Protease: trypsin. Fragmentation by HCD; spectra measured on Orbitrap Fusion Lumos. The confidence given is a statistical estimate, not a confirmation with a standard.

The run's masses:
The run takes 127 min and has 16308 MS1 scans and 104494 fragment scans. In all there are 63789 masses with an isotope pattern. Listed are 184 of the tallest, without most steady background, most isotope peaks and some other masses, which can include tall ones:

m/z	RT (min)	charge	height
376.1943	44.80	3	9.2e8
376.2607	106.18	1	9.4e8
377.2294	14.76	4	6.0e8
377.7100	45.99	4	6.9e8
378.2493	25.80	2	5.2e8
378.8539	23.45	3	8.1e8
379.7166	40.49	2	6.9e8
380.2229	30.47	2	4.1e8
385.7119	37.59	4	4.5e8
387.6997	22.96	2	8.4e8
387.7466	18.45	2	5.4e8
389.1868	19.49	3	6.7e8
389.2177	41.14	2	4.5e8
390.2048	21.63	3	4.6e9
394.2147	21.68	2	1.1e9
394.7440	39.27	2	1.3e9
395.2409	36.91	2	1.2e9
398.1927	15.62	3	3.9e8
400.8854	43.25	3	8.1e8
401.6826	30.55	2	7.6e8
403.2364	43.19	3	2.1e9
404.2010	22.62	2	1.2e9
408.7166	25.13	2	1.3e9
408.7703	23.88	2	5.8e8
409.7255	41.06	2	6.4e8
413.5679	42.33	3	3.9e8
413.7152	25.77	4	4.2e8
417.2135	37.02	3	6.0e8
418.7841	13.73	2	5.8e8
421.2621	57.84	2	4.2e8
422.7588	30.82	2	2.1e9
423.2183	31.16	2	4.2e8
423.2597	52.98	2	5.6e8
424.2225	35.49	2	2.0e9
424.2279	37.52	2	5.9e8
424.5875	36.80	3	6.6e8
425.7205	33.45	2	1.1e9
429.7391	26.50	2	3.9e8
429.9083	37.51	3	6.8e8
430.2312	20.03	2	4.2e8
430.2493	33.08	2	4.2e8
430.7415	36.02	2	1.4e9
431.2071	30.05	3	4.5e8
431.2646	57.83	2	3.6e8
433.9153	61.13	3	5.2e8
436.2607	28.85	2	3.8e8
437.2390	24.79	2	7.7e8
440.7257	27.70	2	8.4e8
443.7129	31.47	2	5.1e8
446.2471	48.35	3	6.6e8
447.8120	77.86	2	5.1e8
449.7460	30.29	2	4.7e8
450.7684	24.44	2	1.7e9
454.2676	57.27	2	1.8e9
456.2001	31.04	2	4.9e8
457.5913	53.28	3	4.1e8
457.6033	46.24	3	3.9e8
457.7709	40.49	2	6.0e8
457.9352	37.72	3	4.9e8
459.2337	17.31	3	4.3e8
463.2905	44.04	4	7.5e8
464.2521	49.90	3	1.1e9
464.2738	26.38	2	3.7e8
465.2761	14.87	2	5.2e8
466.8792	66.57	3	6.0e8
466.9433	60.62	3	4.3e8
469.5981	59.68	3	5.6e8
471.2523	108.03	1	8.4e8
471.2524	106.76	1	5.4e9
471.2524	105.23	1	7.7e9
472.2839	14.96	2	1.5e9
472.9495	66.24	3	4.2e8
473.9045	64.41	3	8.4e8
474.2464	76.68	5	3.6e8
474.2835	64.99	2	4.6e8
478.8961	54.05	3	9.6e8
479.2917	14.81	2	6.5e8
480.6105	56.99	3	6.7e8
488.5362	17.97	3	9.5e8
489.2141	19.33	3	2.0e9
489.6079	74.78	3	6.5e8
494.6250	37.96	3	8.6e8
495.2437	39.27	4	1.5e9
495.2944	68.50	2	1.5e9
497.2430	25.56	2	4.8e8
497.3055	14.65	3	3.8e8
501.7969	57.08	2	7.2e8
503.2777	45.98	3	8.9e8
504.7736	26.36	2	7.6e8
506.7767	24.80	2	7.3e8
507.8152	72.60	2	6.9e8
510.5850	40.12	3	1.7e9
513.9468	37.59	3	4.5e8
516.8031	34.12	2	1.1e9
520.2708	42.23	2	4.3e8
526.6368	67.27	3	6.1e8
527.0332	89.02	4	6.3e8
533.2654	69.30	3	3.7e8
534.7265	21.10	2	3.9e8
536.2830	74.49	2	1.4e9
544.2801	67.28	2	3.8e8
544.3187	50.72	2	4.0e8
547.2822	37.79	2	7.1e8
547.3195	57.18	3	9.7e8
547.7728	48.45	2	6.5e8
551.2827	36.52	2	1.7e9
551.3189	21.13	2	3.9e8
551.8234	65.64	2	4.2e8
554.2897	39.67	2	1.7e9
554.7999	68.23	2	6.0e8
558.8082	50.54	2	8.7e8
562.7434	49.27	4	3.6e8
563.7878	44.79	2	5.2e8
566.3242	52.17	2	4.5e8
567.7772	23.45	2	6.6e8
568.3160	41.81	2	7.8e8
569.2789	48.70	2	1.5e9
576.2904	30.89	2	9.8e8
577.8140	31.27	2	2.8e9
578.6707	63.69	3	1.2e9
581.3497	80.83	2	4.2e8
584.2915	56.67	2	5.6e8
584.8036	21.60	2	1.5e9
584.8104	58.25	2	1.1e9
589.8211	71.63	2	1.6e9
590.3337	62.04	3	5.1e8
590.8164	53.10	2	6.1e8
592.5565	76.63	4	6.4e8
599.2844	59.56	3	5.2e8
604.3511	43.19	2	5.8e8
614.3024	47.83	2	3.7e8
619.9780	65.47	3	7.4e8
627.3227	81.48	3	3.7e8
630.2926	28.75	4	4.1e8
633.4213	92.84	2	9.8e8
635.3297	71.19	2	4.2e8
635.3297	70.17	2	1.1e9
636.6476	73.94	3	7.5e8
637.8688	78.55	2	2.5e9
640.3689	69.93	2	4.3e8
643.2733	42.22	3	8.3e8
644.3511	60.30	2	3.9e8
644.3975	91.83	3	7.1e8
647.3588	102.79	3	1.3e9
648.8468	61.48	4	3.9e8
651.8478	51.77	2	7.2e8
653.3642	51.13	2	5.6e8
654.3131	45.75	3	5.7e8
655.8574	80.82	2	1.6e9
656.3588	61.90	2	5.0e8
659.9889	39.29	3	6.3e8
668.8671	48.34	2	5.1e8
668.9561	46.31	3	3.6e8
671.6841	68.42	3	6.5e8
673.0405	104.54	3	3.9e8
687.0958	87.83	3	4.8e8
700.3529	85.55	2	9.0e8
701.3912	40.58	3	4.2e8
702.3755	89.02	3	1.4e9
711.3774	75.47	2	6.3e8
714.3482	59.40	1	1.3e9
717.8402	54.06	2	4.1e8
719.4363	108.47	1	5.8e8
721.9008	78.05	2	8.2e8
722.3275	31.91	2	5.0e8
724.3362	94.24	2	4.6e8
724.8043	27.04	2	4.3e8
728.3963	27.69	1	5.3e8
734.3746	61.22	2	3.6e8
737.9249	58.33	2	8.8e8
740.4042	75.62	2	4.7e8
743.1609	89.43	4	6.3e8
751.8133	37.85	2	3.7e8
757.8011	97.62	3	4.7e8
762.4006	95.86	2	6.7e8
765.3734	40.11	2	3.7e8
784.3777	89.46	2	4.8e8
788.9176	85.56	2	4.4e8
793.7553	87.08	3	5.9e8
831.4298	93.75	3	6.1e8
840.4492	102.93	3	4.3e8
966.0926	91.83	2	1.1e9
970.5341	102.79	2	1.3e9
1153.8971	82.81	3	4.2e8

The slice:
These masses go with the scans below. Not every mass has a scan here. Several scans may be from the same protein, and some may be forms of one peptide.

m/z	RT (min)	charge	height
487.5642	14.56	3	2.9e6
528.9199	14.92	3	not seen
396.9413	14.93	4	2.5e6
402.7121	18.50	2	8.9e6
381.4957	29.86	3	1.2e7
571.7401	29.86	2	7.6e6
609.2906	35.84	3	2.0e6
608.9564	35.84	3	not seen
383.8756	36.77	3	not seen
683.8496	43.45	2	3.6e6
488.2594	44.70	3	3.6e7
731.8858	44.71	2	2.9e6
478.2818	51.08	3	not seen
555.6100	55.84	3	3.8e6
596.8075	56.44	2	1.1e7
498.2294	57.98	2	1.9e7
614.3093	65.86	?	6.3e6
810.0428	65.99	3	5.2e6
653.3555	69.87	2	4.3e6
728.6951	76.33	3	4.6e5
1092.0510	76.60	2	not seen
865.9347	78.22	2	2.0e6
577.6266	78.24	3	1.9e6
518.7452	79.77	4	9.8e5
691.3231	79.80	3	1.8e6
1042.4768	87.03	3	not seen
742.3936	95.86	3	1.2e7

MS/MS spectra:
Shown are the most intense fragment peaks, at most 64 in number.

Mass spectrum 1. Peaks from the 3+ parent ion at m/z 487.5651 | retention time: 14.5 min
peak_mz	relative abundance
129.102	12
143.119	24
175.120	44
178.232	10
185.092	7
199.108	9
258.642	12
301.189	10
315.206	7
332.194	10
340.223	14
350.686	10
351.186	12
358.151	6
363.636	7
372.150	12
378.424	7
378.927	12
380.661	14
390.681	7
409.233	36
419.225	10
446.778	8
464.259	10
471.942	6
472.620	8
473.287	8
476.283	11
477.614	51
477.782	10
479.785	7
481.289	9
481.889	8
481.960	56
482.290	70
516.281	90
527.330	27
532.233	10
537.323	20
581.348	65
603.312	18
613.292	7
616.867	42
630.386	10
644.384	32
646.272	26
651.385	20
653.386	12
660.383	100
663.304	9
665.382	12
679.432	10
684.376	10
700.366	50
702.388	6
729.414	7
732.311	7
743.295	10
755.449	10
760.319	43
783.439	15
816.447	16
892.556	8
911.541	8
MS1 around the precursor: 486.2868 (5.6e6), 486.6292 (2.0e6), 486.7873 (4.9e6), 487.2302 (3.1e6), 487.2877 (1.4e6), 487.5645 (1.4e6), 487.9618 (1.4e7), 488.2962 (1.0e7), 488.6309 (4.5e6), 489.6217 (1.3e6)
Peak labels: 332.19 (y4); 419.23 (y5 +S); 516.28 (y6 +P); 258.64 (y6²⁺); 603.31 (y7 +S); 700.37 (y8 +P); 350.69 (y8²⁺); 532.23 (b4); 646.27 (b5 +N); 760.32 (b6 +N); 380.66 (b6²⁺); 129.10 (y1-H2O); 743.30 (b6-NH3); 372.15 (b6-NH3²⁺); 351.19 (y8²⁺ M+1)
Suggested sequence: SRQC[Carbamidomethyl]NNPSPSAGGK at M+1 (99%)

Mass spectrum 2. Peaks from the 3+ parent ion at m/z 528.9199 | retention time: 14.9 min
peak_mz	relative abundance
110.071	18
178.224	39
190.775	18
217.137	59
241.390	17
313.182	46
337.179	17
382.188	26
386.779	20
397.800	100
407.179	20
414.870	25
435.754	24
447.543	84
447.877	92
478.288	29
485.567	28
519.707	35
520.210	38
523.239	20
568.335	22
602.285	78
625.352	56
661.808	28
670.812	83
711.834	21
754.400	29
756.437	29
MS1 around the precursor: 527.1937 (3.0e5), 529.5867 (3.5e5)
Peak labels: 568.34 (y5); 625.35 (y6 +G); 313.18 (y6²⁺); 754.40 (y7 +E); 602.29 (y11²⁺); 670.81 (y12²⁺ +H); 447.54 (y12³⁺); 382.19 (b3 +MLH); 661.81 (y12-H2O²⁺); 407.18 (b7-H2O²⁺); 217.14 (a2); 523.24 (prec-NH3³⁺); 110.07 (imm. H); 447.88 (y12³⁺ M+1)
Suggested sequence: MLHSC[Carbamidomethyl]TTEGGAHRK (90%)

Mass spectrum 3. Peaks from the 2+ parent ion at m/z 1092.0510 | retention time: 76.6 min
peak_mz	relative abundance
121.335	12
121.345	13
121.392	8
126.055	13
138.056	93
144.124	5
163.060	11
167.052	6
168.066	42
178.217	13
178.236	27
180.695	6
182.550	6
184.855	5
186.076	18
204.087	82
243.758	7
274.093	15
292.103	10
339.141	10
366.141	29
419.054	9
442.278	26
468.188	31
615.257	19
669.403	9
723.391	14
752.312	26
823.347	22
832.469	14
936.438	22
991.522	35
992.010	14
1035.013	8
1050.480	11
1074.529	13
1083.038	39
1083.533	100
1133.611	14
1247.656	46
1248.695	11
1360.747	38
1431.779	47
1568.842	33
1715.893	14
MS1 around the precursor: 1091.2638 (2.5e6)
Peak labels: 442.28 (y4); 669.40 (y6 +NL); 832.47 (y7 +Y); 1133.61 (y10 +GMI); 1247.66 (y11 +N); 1360.75 (y12 +I); 1431.78 (y13 +A); 1568.84 (y14 +H); 1715.89 (y15 +F); 991.52 (y17²⁺ +HE); 1035.01 (y18²⁺ +S); 339.14 (b3 +NSH); 468.19 (b4 +E); 615.26 (b5 +F); 752.31 (b6 +H); 823.35 (b7 +A); 936.44 (b8 +I); 1050.48 (b9 +N); 1083.04 (prec-H2O²⁺); 1083.53 (prec-NH3²⁺)
Suggested sequence: NSHEFHAINGMIYNLPGLR (99%)

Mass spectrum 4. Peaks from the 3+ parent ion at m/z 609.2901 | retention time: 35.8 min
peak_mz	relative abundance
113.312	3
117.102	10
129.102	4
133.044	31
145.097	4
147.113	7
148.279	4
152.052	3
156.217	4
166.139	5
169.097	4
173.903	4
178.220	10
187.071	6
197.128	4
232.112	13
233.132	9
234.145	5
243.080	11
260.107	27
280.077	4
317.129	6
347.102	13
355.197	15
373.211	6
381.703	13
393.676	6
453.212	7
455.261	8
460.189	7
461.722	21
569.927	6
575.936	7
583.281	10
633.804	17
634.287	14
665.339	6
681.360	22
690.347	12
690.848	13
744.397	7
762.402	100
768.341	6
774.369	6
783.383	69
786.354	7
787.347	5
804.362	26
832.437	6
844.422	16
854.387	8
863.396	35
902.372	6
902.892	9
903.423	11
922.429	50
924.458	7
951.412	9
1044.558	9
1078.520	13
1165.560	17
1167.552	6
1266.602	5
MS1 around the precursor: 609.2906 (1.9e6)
Peak labels: 147.11 (y1 +K); 234.15 (y2 +S); 665.34 (y6); 762.40 (y7 +P); 381.70 (y7²⁺); 922.43 (y8 +C[Carbamidomethyl]); 461.72 (y8²⁺); 1078.52 (y10 +GV); 1165.56 (y11 +S); 583.28 (y11²⁺); 1266.60 (y12 +T); 633.80 (y12²⁺); 690.35 (y13²⁺ +L); 783.38 (y15²⁺ +GE); 863.40 (y16²⁺ +C[Carbamidomethyl]); 575.94 (y16³⁺); 260.11 (b2 +VC[Carbamidomethyl]); 317.13 (b3 +G); 804.36 (b8); 903.42 (b9 +V); 129.10 (y1-H2O); 744.40 (y7-H2O); 453.21 (y8-NH3²⁺); 774.37 (y15-H2O²⁺); 854.39 (y16-H2O²⁺); 786.35 (b8-H2O); 787.35 (b15-H2O²⁺); 232.11 (a2); 187.07 (internal GE); 347.10 (internal C[Carbamidomethyl]GE); 460.19 (internal C[Carbamidomethyl]GEL); 133.04 (imm. C(cam)); 690.85 (y13²⁺ M+1)
Suggested sequence: VC[Carbamidomethyl]GELTSGVC[Carbamidomethyl]PTSDKSK at M+1 (99%)

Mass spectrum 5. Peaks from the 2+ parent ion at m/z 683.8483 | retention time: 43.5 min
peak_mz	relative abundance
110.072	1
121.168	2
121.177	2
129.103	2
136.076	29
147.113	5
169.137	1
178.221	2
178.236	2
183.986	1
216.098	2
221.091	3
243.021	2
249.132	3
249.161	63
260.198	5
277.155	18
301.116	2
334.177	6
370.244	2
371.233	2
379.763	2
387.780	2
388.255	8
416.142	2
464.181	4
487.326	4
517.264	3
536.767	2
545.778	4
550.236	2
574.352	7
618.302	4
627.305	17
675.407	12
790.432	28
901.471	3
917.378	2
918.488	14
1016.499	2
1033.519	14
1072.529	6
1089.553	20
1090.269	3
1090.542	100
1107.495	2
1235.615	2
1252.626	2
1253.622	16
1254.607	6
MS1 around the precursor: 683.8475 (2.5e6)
Peak labels: 147.11 (y1 +K); 260.20 (y2 +L); 388.26 (y3 +Q); 487.33 (y4 +V); 574.35 (y5 +S); 675.41 (y6 +T); 790.43 (y7 +D); 918.49 (y8 +Q); 1033.52 (y9 +N[Deamidated]); 517.26 (y9²⁺); 1090.54 (y10 +G); 545.78 (y10²⁺); 627.31 (y11²⁺ +Y); 277.16 (b2 +IY); 334.18 (b3 +G); 1107.50 (b10); 129.10 (y1-H2O); 370.24 (y3-H2O); 371.23 (y3-NH3); 901.47 (y8-NH3); 1016.50 (y9-NH3); 1072.53 (y10-H2O); 536.77 (y10-H2O²⁺); 618.30 (y11-H2O²⁺); 249.16 (a2); 221.09 (internal YG); 301.12 (internal GN[Deamidated]Q); 416.14 (internal GN[Deamidated]QD); 464.18 (internal YGN[Deamidated]Q); 136.08 (imm. Y)
Suggested sequence: IYGN[Deamidated]QDTSVQLK (98%)

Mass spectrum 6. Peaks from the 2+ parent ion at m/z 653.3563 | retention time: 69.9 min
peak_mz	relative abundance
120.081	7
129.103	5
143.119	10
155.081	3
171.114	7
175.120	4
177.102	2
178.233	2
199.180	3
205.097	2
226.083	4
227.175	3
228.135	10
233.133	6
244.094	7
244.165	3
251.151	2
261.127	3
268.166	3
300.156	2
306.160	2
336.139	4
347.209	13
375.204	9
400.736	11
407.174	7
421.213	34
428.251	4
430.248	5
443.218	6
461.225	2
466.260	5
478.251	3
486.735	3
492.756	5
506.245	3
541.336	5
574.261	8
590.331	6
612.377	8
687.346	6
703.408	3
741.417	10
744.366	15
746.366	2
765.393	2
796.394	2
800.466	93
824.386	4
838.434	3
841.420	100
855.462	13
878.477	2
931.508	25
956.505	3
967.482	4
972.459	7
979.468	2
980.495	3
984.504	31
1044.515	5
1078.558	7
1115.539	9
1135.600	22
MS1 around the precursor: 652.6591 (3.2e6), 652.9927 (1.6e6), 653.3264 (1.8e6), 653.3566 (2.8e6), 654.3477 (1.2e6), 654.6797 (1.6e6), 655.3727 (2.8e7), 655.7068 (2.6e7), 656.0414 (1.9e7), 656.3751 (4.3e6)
Peak labels: 175.12 (y1 +R); 590.33 (y5); 703.41 (y6 +L); 800.47 (y7 +P); 400.74 (y7²⁺); 931.51 (y8 +M); 466.26 (y8²⁺); 1135.60 (y10 +GF); 171.11 (b2 +AV); 228.14 (b3 +G); 375.20 (b4 +F); 506.25 (b5 +M); 143.12 (a2); 347.21 (a4); 478.25 (a5); 336.14 (internal GFM); 120.08 (imm. F)
Suggested sequence: AVGFMPLSTQVR (99%)

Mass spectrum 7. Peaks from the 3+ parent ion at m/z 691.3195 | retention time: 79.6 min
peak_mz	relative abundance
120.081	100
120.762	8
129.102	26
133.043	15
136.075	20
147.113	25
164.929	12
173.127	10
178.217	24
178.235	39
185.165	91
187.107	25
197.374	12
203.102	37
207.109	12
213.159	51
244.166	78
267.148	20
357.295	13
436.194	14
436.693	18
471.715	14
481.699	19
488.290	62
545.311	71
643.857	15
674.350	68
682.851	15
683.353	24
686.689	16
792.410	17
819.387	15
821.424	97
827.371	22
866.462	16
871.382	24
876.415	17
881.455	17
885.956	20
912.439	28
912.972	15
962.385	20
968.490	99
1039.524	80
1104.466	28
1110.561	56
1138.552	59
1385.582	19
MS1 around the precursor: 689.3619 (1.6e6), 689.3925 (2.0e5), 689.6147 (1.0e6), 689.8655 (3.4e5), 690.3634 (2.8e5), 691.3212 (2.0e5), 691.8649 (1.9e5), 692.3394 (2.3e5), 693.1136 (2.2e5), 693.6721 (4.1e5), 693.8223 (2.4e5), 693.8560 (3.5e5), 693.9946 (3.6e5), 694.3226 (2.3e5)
Peak labels: 147.11 (y1 +K); 488.29 (y4 +PPF); 545.31 (y5 +G); 674.35 (y6 +E); 821.42 (y7 +F); 968.49 (y8 +F); 1039.52 (y9 +A); 1110.56 (y10 +A); 213.16 (b2 +LV); 962.39 (b9); 1104.47 (b11 +AA); 129.10 (y1-H2O); 185.17 (a2); 120.08 (imm. F); 133.04 (imm. C(cam))
Suggested sequence: LVTGSDDNC[Carbamidomethyl]AAFFEGPPFK (98%)

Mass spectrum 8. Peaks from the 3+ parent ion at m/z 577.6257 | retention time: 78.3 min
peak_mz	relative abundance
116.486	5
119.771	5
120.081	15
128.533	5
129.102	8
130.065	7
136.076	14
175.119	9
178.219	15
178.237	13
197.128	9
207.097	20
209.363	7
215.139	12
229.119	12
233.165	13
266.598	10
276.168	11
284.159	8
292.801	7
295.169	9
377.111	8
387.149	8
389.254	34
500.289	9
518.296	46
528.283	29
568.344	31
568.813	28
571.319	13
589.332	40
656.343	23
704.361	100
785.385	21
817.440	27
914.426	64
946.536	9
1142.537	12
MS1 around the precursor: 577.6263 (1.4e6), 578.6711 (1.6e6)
Peak labels: 175.12 (y1 +R); 276.17 (y2 +T); 389.25 (y3 +L); 518.30 (y4 +E); 589.33 (y5 +A); 295.17 (y5²⁺); 704.36 (y6 +D); 817.44 (y7 +I); 528.28 (b5); 656.34 (b6 +Q); 785.39 (b7 +E); 914.43 (b8 +E); 1142.54 (b10 +ID); 500.29 (y4-H2O); 571.32 (y5-H2O); 197.13 (internal PV); 215.14 (internal LT); 229.12 (internal ID); 284.16 (internal SPV); 387.15 (internal QEE); 120.08 (imm. F)
Suggested sequence: FPSPVQEEIDAELTR (98%)

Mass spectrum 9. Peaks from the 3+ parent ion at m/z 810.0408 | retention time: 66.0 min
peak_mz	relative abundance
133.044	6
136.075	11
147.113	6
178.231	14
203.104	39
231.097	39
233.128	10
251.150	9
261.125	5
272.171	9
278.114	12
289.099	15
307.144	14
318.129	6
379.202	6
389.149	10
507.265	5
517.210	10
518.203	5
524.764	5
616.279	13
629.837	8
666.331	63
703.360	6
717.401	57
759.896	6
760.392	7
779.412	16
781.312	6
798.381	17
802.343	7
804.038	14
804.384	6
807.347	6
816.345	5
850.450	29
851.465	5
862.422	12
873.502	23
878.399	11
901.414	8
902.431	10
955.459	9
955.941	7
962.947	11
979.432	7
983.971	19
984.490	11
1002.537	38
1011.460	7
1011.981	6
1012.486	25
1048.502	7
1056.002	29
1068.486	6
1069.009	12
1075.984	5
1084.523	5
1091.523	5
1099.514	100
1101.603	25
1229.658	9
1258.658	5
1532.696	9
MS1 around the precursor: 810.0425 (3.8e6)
Peak labels: 147.11 (y1 +K); 307.14 (y2 +C[Carbamidomethyl]); 666.33 (y5 +PYV); 779.41 (y6 +L); 850.45 (y7 +A); 798.38 (y13²⁺); 862.42 (y14²⁺ +Q); 955.46 (y15²⁺ +W); 983.97 (y16²⁺ +G); 1012.49 (y17²⁺ +G); 1056.00 (y18²⁺ +S); 1099.51 (y19²⁺ +S); 231.10 (b2 +TE); 318.13 (b3 +S); 781.31 (b14-NH3²⁺); 816.35 (b15-H2O²⁺); 203.10 (a2); 804.04 (prec-H2O³⁺); 233.13 (internal PY-CO); 261.13 (internal PY); 133.04 (imm. C(cam)); 136.08 (imm. Y)
Suggested sequence: TESSGGWQNRDC[Carbamidomethyl]SIALPYVC[Carbamidomethyl]K (99%)

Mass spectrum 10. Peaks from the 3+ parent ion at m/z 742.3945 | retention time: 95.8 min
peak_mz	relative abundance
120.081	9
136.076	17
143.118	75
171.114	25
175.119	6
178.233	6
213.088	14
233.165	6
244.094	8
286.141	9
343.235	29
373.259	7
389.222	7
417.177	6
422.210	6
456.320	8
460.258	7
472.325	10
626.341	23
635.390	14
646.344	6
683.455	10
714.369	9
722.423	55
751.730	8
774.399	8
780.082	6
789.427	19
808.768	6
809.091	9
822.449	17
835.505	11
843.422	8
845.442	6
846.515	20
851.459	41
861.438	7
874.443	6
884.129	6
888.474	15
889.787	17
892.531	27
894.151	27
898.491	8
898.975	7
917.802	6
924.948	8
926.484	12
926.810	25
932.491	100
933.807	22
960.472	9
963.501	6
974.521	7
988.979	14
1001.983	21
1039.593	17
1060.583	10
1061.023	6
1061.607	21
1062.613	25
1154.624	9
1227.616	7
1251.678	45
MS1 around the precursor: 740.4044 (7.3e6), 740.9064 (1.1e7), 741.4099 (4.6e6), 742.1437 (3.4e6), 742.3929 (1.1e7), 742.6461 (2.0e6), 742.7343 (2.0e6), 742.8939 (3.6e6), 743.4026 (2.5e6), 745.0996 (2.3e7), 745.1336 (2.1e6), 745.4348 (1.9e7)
Peak labels: 175.12 (y1 +R); 373.26 (y3 +VV); 472.33 (y4 +V); 635.39 (y5 +Y); 722.42 (y6 +S); 835.51 (y7 +I); 892.53 (y8 +G); 1039.59 (y9 +F); 1154.62 (y10 +D); 1251.68 (y11 +P); 626.34 (y11²⁺); 389.22 (b3 +FIQ); 460.26 (b4 +A); 646.34 (b5 +W); 774.40 (b6 +Q); 861.44 (b7 +S); 974.52 (b8 +L); 843.42 (b7-H2O); 233.17 (a2); 417.18 (internal PDFG); 120.08 (imm. F); 136.08 (imm. Y)
Suggested sequence: FIQAWQSLPDFGISYVVVR (90%)

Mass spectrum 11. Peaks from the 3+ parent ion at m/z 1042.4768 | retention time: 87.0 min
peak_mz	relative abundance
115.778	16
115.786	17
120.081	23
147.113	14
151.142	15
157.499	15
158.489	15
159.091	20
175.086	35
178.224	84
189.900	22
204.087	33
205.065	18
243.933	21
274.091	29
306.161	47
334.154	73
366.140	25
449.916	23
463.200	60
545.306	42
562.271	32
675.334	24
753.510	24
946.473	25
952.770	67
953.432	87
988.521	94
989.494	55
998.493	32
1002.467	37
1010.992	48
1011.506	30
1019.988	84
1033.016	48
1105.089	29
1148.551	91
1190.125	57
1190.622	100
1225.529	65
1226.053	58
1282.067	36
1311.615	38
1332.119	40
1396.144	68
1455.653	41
Peak labels: 545.31 (y4); 988.52 (y9); 1148.55 (y10 +C[Carbamidomethyl]); 1311.62 (y11 +Y); 1455.65 (y13 +GS); 1225.53 (y22²⁺); 1282.07 (y23²⁺ +I); 1396.14 (y25²⁺ +EV); 334.15 (b2 +FW); 463.20 (b3 +E); 562.27 (b4 +V); 306.16 (a2); 120.08 (imm. F); 159.09 (imm. W)
Suggested sequence: FWEVIGEEHGIDWAGSYC[Carbamidomethyl]GDSALQLER at M+1 (90%)

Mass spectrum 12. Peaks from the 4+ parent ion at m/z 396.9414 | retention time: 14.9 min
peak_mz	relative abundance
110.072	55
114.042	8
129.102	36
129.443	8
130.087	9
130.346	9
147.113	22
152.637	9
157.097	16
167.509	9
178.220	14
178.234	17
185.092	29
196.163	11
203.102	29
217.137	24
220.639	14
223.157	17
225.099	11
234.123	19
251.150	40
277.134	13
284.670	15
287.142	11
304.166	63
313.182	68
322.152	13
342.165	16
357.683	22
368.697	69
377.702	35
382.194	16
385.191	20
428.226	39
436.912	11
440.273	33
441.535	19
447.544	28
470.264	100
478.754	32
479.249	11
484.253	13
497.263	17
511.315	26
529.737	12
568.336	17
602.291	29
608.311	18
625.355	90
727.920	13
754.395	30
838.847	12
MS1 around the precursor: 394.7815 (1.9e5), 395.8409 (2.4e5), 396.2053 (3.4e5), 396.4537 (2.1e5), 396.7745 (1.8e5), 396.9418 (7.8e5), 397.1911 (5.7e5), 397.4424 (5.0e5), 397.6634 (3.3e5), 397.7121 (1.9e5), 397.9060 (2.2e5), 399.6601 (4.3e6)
Same neutral mass as scan 2, at another charge and at about the same time. Shared peaks include that scan's b3, y5, y6, y6²⁺, y7, y11²⁺ and y12³⁺.
Peak labels: 147.11 (y1 +K); 440.27 (y3 +HR); 220.64 (y3²⁺); 511.32 (y4 +A); 568.34 (y5 +G); 284.67 (y5²⁺); 625.36 (y6 +G); 313.18 (y6²⁺); 754.40 (y7 +E); 377.70 (y7²⁺); 428.23 (y8²⁺ +T); 478.75 (y9²⁺ +T); 602.29 (y11²⁺ +SC[Carbamidomethyl]); 447.54 (y12³⁺ +H); 382.19 (b3 +MLH); 129.10 (y1-H2O); 130.09 (y1-NH3); 368.70 (y7-H2O²⁺); 217.14 (a2); 185.09 (internal TT-H2O); 203.10 (internal TT); 223.16 (internal LH-CO); 225.10 (internal HS); 251.15 (internal LH); 110.07 (imm. H)
Suggested sequence: MLHSC[Carbamidomethyl]TTEGGAHRK (99%)

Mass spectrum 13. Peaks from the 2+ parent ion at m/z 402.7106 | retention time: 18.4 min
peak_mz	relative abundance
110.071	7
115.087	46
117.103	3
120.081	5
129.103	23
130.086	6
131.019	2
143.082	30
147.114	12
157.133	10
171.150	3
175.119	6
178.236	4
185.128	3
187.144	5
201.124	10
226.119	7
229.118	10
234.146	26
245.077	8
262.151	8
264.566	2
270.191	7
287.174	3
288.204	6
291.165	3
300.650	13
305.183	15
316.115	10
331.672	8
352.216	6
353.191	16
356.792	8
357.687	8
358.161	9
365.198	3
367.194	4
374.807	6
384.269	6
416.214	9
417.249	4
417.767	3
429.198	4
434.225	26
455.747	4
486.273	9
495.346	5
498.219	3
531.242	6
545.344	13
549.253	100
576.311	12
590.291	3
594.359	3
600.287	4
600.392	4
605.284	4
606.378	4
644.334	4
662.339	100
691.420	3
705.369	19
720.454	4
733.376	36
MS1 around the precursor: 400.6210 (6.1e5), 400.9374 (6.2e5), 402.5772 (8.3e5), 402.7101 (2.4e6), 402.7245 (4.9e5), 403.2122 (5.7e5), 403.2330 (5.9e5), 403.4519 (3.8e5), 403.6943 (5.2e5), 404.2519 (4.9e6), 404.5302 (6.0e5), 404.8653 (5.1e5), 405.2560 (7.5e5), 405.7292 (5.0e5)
Peak labels: 147.11 (y1 +K); 234.15 (y2 +S); 291.17 (y3 +G); 662.34 (y6 +ELE); 331.67 (y6²⁺); 733.38 (y7 +A); 367.19 (y7²⁺); 143.08 (b2 +AA); 129.10 (y1-H2O); 130.09 (y1-NH3); 644.33 (y6-H2O); 115.09 (a2); 429.20 (internal ELEG)
Suggested sequence: AAELEGSK (50%); AALEEGSK (40%)
The peaks leave doubt about the order of one residue pair.

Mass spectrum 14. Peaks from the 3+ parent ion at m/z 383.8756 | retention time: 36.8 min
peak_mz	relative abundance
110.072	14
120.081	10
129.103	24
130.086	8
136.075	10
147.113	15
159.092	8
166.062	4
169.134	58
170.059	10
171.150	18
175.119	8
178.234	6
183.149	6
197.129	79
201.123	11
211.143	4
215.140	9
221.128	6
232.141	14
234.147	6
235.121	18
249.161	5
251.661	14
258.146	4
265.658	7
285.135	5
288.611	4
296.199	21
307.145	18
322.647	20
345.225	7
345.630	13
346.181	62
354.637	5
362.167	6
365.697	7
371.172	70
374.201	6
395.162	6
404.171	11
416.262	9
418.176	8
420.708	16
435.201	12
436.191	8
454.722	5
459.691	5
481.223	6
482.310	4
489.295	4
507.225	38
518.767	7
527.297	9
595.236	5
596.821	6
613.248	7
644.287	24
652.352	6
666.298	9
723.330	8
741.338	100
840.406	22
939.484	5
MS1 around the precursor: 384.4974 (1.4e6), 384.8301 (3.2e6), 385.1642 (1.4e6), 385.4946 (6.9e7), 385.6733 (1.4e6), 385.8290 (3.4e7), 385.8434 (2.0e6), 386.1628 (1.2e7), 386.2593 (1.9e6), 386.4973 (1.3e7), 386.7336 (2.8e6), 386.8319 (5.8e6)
Peak labels: 147.11 (y1 +K); 307.15 (y2 +C[Carbamidomethyl]); 436.19 (y3 +E); 507.23 (y4 +A); 644.29 (y5 +H); 322.65 (y5²⁺); 741.34 (y6 +P); 371.17 (y6²⁺); 840.41 (y7 +V); 420.71 (y7²⁺); 939.48 (y8 +V); 518.77 (y9²⁺ +P); 346.18 (y9³⁺); 211.14 (b2 +LP); 129.10 (y1-H2O); 130.09 (y1-NH3); 418.18 (y3-H2O); 723.33 (y6-H2O); 362.17 (y6-H2O²⁺); 183.15 (a2); 169.13 (internal PV-CO); 197.13 (internal PV); 235.12 (internal PH); 296.20 (internal PVV); 435.20 (internal PHAE); 595.24 (internal PHAEC[Carbamidomethyl]); 110.07 (imm. H)
Suggested sequence: LPVVPHAEC[Carbamidomethyl]K (99%)

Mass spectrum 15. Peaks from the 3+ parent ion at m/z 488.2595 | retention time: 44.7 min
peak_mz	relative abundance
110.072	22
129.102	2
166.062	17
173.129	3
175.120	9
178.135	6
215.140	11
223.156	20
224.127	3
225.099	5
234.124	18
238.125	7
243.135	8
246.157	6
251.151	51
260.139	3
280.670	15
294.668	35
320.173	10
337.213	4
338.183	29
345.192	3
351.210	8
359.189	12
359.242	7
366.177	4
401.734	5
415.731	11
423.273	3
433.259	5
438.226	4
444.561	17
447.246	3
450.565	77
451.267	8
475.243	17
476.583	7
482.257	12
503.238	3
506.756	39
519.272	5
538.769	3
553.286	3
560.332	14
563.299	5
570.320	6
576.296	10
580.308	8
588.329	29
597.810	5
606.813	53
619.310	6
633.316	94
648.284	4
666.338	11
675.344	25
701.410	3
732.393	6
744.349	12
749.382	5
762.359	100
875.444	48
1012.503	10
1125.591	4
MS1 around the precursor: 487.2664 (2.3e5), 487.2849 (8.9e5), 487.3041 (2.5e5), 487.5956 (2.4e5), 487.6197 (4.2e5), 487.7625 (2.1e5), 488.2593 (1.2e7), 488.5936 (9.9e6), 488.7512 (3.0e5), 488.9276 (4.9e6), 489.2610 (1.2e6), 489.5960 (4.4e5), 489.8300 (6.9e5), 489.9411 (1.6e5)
Peak labels: 175.12 (y1 +R); 246.16 (y2 +A); 359.24 (y3 +L); 519.27 (y4 +C[Carbamidomethyl]); 260.14 (y4²⁺); 576.30 (y5 +G); 633.32 (y6 +G); 762.36 (y7 +E); 875.44 (y8 +L); 438.23 (y8²⁺); 1012.50 (y9 +H); 506.76 (y9²⁺); 1125.59 (y10 +L); 563.30 (y10²⁺); 606.81 (y11²⁺ +S); 675.34 (y12²⁺ +H); 450.57 (y12³⁺); 251.15 (b2 +LH); 338.18 (b3 +S); 451.27 (b4 +L); 588.33 (b5 +H); 294.67 (b5²⁺); 701.41 (b6 +L); 351.21 (b6²⁺); 415.73 (b7²⁺ +E); 744.35 (y7-H2O); 597.81 (y11-H2O²⁺); 666.34 (y12-H2O²⁺); 320.17 (b3-H2O); 433.26 (b4-H2O); 570.32 (b5-H2O); 223.16 (a2); 423.27 (a4); 560.33 (a5); 482.26 (prec-H2O³⁺); 215.14 (internal LE-CO); 225.10 (internal HS); 243.14 (internal LE); 475.24 (internal HSLH); 110.07 (imm. H)
Suggested sequence: LHSLHLEGGC[Carbamidomethyl]LAR (99%)

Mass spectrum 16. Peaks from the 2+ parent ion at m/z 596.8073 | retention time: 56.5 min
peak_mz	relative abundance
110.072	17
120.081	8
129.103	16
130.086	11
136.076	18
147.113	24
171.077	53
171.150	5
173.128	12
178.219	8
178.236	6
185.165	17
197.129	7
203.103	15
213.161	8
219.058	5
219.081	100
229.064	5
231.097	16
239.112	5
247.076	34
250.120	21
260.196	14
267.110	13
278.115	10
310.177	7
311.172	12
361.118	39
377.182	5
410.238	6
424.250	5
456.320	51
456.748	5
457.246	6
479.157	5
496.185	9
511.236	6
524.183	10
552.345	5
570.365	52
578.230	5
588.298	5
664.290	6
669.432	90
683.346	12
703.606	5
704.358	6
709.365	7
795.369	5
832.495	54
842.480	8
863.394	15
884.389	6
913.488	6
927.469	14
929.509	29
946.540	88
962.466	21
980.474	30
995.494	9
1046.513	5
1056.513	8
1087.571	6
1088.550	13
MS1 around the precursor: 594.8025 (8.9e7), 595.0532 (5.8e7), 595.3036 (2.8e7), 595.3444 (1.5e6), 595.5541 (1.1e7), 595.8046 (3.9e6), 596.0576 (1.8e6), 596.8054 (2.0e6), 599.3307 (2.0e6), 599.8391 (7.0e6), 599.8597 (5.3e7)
Peak labels: 147.11 (y1 +K); 260.20 (y2 +I); 456.32 (y4 +PV); 570.37 (y5 +N); 669.43 (y6 +V); 832.50 (y7 +Y); 946.54 (y8 +N); 247.08 (b2 +DM); 361.12 (b3 +N); 524.18 (b4 +Y); 1046.51 (b9); 129.10 (y1-H2O); 130.09 (y1-NH3); 929.51 (y8-NH3); 229.06 (b2-H2O); 219.08 (a2); 496.19 (a4); 588.30 (prec-NH3²⁺); 185.17 (internal VI-CO); 197.13 (internal PV); 213.16 (internal VI); 250.12 (internal NY-CO); 278.12 (internal NY); 311.17 (internal VNP); 377.18 (internal NYV); 136.08 (imm. Y)
Suggested sequence: DMNYVNPVIK (99%)

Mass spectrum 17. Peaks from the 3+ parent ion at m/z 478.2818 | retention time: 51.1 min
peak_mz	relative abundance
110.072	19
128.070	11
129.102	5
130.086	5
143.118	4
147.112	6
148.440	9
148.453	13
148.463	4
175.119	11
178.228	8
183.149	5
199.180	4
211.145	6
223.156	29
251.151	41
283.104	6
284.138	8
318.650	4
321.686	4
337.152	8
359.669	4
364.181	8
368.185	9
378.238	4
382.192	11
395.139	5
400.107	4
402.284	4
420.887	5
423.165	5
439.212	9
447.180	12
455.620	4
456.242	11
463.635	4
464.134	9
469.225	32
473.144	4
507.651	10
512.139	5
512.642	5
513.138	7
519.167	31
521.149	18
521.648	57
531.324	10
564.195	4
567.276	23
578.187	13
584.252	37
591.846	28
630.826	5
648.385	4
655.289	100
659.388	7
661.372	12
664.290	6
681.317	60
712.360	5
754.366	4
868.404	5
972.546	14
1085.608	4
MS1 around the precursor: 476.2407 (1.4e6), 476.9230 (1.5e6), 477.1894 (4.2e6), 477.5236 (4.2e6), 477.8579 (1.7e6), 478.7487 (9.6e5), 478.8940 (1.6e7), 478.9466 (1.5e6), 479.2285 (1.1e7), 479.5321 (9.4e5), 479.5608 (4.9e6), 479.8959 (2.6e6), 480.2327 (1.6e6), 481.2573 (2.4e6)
Peak labels: 175.12 (y1 +R); 402.28 (y3 +VK); 531.32 (y4 +E); 659.39 (y5 +Q); 972.55 (y8 +AEL); 591.85 (y10²⁺ +PL); 648.39 (y11²⁺ +L); 251.15 (b2 +HL); 661.37 (b6); 321.69 (y5-NH3²⁺); 223.16 (a2); 110.07 (imm. H)
Suggested sequence: HLPLAELQEVKR (99%)
Further peaks fit a co-eluting peptide: HIMGQNVADYMR [z=3] - 382.19 (b3); 439.21 (b4); 469.23 (y3); 584.25 (y4); 655.29 (y5); 681.32 (b6); 868.40 (y7)

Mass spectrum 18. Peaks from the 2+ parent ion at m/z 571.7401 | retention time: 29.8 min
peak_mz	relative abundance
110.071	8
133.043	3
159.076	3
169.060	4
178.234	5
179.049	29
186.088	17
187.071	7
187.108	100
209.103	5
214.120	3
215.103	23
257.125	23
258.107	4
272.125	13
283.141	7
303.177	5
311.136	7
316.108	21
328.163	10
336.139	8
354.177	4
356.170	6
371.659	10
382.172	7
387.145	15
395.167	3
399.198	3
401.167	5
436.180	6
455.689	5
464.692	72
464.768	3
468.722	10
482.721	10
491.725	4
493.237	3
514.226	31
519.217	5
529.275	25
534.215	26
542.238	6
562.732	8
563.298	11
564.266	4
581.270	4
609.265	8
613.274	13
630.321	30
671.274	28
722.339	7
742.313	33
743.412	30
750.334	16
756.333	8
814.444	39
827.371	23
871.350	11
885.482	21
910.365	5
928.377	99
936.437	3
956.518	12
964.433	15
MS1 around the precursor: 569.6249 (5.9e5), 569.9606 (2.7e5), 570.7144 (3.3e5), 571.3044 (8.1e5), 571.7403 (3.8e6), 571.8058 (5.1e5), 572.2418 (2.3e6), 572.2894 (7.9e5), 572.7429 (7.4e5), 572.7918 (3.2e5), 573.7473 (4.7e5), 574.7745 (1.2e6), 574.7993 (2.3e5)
Peak labels: 179.05 (y1 +C[Carbamidomethyl]); 316.11 (y2 +H); 387.15 (y3 +A); 534.22 (y4 +F); 671.27 (y5 +H); 336.14 (y5²⁺); 742.31 (y6 +A); 371.66 (y6²⁺); 871.35 (y7 +E); 436.18 (y7²⁺); 928.38 (y8 +G); 464.69 (y8²⁺); 514.23 (y9²⁺ +V); 215.10 (b2 +DV); 272.13 (b3 +G); 401.17 (b4 +E); 609.27 (b6 +AH); 756.33 (b7 +F); 827.37 (b8 +A); 964.43 (b9 +H); 482.72 (b9²⁺); 910.37 (y8-H2O); 455.69 (y8-H2O²⁺); 187.11 (a2); 581.27 (a6); 936.44 (a9); 562.73 (prec-H2O²⁺); 159.08 (internal GE-CO); 169.06 (internal GE-H2O); 187.07 (internal GE); 209.10 (internal AH); 258.11 (internal GEA); 356.17 (internal AHF); 395.17 (internal GEAH); 110.07 (imm. H); 133.04 (imm. C(cam))
Suggested sequence: DVGEAHFAHC[Carbamidomethyl] (99%)
Further peaks fit a co-eluting peptide: ANAAALTPEQR [z=2] - 186.09 (b2); 257.13 (b3); 303.18 (y2); 328.16 (b4); 399.20 (b5); 529.28 (y4); 630.32 (y5); 743.41 (y6); 814.44 (y7); 885.48 (y8); 956.52 (y9)

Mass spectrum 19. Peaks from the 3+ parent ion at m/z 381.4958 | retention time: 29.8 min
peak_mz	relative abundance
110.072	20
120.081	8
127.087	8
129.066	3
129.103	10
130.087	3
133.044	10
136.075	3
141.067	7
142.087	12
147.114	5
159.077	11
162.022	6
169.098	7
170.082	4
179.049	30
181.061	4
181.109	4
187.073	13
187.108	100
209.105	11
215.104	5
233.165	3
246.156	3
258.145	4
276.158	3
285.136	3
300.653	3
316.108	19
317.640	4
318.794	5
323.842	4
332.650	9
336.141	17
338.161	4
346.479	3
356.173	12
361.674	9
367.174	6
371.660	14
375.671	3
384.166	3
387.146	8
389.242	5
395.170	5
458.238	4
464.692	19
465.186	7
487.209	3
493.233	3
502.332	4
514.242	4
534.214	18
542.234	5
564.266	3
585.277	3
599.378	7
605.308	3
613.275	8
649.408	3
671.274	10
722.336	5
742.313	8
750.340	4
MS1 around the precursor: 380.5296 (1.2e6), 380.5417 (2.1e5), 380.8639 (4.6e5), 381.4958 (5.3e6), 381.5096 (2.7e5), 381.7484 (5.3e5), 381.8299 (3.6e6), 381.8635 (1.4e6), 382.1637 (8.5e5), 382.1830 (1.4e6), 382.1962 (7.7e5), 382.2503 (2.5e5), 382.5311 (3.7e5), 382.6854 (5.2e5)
The same neutral mass as scan 18, in a different charge state and at about the same time. Shared peaks include scan 18's y2, y3, y4, y5, y5²⁺, y6, y6²⁺ and y8²⁺.
Peak labels: 179.05 (y1 +C[Carbamidomethyl]); 316.11 (y2 +H); 387.15 (y3 +A); 534.21 (y4 +F); 671.27 (y5 +H); 336.14 (y5²⁺); 742.31 (y6 +A); 371.66 (y6²⁺); 464.69 (y8²⁺ +GE); 215.10 (b2 +DV); 187.11 (a2); 159.08 (internal GE-CO); 181.11 (internal AH-CO); 187.07 (internal GE); 209.11 (internal AH); 285.14 (internal HF); 356.17 (internal AHF); 395.17 (internal GEAH); 493.23 (internal HFAH); 110.07 (imm. H); 120.08 (imm. F); 133.04 (imm. C(cam))
Suggested sequence: DVGEAHFAHC[Carbamidomethyl] (99%)

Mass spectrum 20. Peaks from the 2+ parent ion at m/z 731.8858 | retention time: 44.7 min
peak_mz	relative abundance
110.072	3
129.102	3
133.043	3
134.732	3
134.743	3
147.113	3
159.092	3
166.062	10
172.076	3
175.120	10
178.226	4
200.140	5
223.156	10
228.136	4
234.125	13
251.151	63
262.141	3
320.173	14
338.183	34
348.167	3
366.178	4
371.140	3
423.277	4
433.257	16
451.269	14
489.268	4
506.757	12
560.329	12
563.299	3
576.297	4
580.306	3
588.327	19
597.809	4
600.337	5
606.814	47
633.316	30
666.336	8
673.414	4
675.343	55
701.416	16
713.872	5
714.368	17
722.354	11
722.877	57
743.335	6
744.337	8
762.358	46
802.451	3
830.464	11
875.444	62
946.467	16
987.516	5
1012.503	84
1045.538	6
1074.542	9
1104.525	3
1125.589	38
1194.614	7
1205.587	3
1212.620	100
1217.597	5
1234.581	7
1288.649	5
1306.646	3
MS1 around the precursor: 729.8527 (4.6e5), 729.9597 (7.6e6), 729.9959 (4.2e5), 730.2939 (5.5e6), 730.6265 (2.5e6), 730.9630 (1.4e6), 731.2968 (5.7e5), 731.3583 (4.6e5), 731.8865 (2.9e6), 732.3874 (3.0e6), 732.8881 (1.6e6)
The same neutral mass as scan 15, at another charge and at about the same time. Recurring here: that scan's y7, y8, y9, y9²⁺, y10, y10²⁺, y11²⁺ and y12²⁺.
Peak labels: 175.12 (y1 +R); 576.30 (y5); 633.32 (y6 +G); 762.36 (y7 +E); 875.44 (y8 +L); 1012.50 (y9 +H); 506.76 (y9²⁺); 1125.59 (y10 +L); 563.30 (y10²⁺); 1212.62 (y11 +S); 606.81 (y11²⁺); 675.34 (y12²⁺ +H); 251.15 (b2 +LH); 338.18 (b3 +S); 451.27 (b4 +L); 588.33 (b5 +H); 701.42 (b6 +L); 1104.53 (b10); 1288.65 (b12 +LA); 1194.61 (y11-H2O); 597.81 (y11-H2O²⁺); 666.34 (y12-H2O²⁺); 320.17 (b3-H2O); 433.26 (b4-H2O); 223.16 (a2); 560.33 (a5); 673.41 (a6); 722.88 (prec-H2O²⁺); 110.07 (imm. H); 133.04 (imm. C(cam))
Suggested sequence: LHSLHLEGGC[Carbamidomethyl]LAR (99%)

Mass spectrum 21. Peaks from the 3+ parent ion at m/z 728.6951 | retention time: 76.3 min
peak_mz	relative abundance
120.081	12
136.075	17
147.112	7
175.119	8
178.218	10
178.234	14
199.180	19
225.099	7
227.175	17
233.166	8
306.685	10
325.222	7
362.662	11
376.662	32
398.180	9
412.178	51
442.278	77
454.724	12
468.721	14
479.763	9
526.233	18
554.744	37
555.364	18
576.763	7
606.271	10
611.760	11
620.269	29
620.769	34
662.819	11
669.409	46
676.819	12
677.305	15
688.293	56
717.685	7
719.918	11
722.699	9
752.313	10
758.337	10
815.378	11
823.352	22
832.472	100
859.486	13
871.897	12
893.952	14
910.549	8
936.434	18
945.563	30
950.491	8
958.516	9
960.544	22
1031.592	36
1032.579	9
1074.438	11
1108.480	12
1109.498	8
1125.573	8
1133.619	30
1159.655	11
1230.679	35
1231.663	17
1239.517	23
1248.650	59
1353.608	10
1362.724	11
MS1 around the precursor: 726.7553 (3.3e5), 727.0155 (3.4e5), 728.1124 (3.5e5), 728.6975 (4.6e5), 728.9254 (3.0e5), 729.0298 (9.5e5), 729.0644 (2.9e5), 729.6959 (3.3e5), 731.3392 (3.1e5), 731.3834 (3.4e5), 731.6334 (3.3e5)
Against scan 3, the neutral mass is about 0.98 Da heavier. Shared peaks include scan 3's b6, b7, b8, y4, y6, y7 and y10. Shifted by that mass: scan 3's y11 to 1248.65.
Peak labels: 175.12 (y1 +R); 442.28 (y4 +PGL); 555.36 (y5 +L); 669.41 (y6 +N); 832.47 (y7 +Y); 945.56 (y8 +I); 1133.62 (y10 +GM); 1248.65 (y11 +N[Deamidated]); 752.31 (b6); 376.66 (b6²⁺); 823.35 (b7 +A); 412.18 (b7²⁺); 936.43 (b8 +I); 468.72 (b8²⁺); 526.23 (b9²⁺ +N[Deamidated]); 1108.48 (b10 +G); 554.74 (b10²⁺); 1239.52 (b11 +M); 620.27 (b11²⁺); 676.82 (b12²⁺ +I); 758.34 (b13²⁺ +Y); 871.90 (b15²⁺ +NL); 611.76 (b11-NH3²⁺); 722.70 (prec-H2O³⁺); 225.10 (internal SH); 120.08 (imm. F); 136.08 (imm. Y); 620.77 (b11²⁺ M+1)
Suggested sequence: NSHEFHAIN[Deamidated]GMIYNLPGLR (99%)

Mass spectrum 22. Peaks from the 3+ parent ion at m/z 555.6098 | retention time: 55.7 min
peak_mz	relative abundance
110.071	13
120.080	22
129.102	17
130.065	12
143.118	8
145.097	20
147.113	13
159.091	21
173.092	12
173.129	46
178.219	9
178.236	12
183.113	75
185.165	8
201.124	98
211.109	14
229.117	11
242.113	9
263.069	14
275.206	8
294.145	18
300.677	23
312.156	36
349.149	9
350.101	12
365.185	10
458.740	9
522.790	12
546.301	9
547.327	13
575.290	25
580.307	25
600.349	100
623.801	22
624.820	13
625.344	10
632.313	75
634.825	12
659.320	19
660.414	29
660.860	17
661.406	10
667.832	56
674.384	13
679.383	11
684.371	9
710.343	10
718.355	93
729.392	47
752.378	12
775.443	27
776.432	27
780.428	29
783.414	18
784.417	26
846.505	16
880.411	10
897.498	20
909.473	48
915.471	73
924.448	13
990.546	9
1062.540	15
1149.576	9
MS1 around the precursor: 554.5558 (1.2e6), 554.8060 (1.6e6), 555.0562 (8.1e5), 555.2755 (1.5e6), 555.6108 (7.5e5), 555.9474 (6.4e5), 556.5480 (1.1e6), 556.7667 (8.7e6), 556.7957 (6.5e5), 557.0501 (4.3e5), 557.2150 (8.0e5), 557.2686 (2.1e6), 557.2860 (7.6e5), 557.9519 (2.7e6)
Peak labels: 147.11 (y1 +K); 600.35 (y5); 300.68 (y5²⁺); 729.39 (y6 +E); 915.47 (y7 +W); 1062.54 (y8 +F); 1149.58 (y9 +S); 575.29 (y9²⁺); 632.31 (y10²⁺ +N); 667.83 (y11²⁺ +A); 718.36 (y12²⁺ +T); 229.12 (b2 +EV); 129.10 (y1-H2O); 623.80 (y10-NH3²⁺); 659.32 (y11-NH3²⁺); 211.11 (b2-H2O); 312.16 (b3-H2O); 201.12 (a2); 145.10 (internal TA-CO); 173.09 (internal TA); 349.15 (internal NSF); 120.08 (imm. F); 159.09 (imm. W)
Suggested sequence: EVTANSFWEPERAK at M+1 (99%)

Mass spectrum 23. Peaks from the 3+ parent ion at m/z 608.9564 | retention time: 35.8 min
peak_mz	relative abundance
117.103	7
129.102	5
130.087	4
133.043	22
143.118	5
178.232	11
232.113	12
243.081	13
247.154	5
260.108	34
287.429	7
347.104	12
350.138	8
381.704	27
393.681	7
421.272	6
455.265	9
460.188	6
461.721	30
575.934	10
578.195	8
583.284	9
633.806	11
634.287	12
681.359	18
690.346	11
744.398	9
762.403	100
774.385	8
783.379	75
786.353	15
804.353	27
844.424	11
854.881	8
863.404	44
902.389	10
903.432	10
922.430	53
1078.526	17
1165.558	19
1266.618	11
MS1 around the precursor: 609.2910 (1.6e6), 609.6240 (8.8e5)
Peak labels: 762.40 (y7); 381.70 (y7²⁺); 922.43 (y8 +C[Carbamidomethyl]); 461.72 (y8²⁺); 1078.53 (y10 +GV); 1165.56 (y11 +S); 583.28 (y11²⁺); 1266.62 (y12 +T); 633.81 (y12²⁺); 690.35 (y13²⁺ +L); 783.38 (y15²⁺ +GE); 863.40 (y16²⁺ +C[Carbamidomethyl]); 575.93 (y16³⁺); 260.11 (b2 +VC[Carbamidomethyl]); 804.35 (b8); 903.43 (b9 +V); 129.10 (y1-H2O); 130.09 (y1-NH3); 744.40 (y7-H2O); 774.39 (y15-H2O²⁺); 854.88 (y16-NH3²⁺); 786.35 (b8-H2O); 232.11 (a2); 347.10 (internal C[Carbamidomethyl]GE); 460.19 (internal C[Carbamidomethyl]GEL); 133.04 (imm. C(cam))
Suggested sequence: VC[Carbamidomethyl]GELTSGVC[Carbamidomethyl]PTSDKSK (99%)

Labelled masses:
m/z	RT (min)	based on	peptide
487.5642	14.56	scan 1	SRQC[Carbamidomethyl]NNPSPSAGGK at M+1
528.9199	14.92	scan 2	MLHSC[Carbamidomethyl]TTEGGAHRK
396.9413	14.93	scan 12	MLHSC[Carbamidomethyl]TTEGGAHRK
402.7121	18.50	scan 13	AAELEGSK (uncertain)
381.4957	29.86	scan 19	DVGEAHFAHC[Carbamidomethyl]
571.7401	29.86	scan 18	DVGEAHFAHC[Carbamidomethyl]
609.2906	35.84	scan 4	VC[Carbamidomethyl]GELTSGVC[Carbamidomethyl]PTSDKSK at M+1
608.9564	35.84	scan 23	VC[Carbamidomethyl]GELTSGVC[Carbamidomethyl]PTSDKSK
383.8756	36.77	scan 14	LPVVPHAEC[Carbamidomethyl]K
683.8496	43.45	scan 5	IYGN[Deamidated]QDTSVQLK
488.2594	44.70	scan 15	LHSLHLEGGC[Carbamidomethyl]LAR
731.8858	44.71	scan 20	LHSLHLEGGC[Carbamidomethyl]LAR
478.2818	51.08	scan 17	HLPLAELQEVKR
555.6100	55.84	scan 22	EVTANSFWEPERAK at M+1
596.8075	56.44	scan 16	DMNYVNPVIK
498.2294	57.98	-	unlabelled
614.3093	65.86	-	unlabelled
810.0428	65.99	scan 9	TESSGGWQNRDC[Carbamidomethyl]SIALPYVC[Carbamidomethyl]K
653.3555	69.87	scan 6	AVGFMPLSTQVR
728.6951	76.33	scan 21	NSHEFHAIN[Deamidated]GMIYNLPGLR
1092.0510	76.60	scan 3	NSHEFHAINGMIYNLPGLR
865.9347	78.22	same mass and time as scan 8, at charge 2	FPSPVQEEIDAELTR
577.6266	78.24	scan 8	FPSPVQEEIDAELTR
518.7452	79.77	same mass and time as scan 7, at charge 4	LVTGSDDNC[Carbamidomethyl]AAFFEGPPFK
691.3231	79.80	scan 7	LVTGSDDNC[Carbamidomethyl]AAFFEGPPFK
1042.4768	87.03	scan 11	FWEVIGEEHGIDWAGSYC[Carbamidomethyl]GDSALQLER at M+1
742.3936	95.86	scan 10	FIQAWQSLPDFGISYVVVR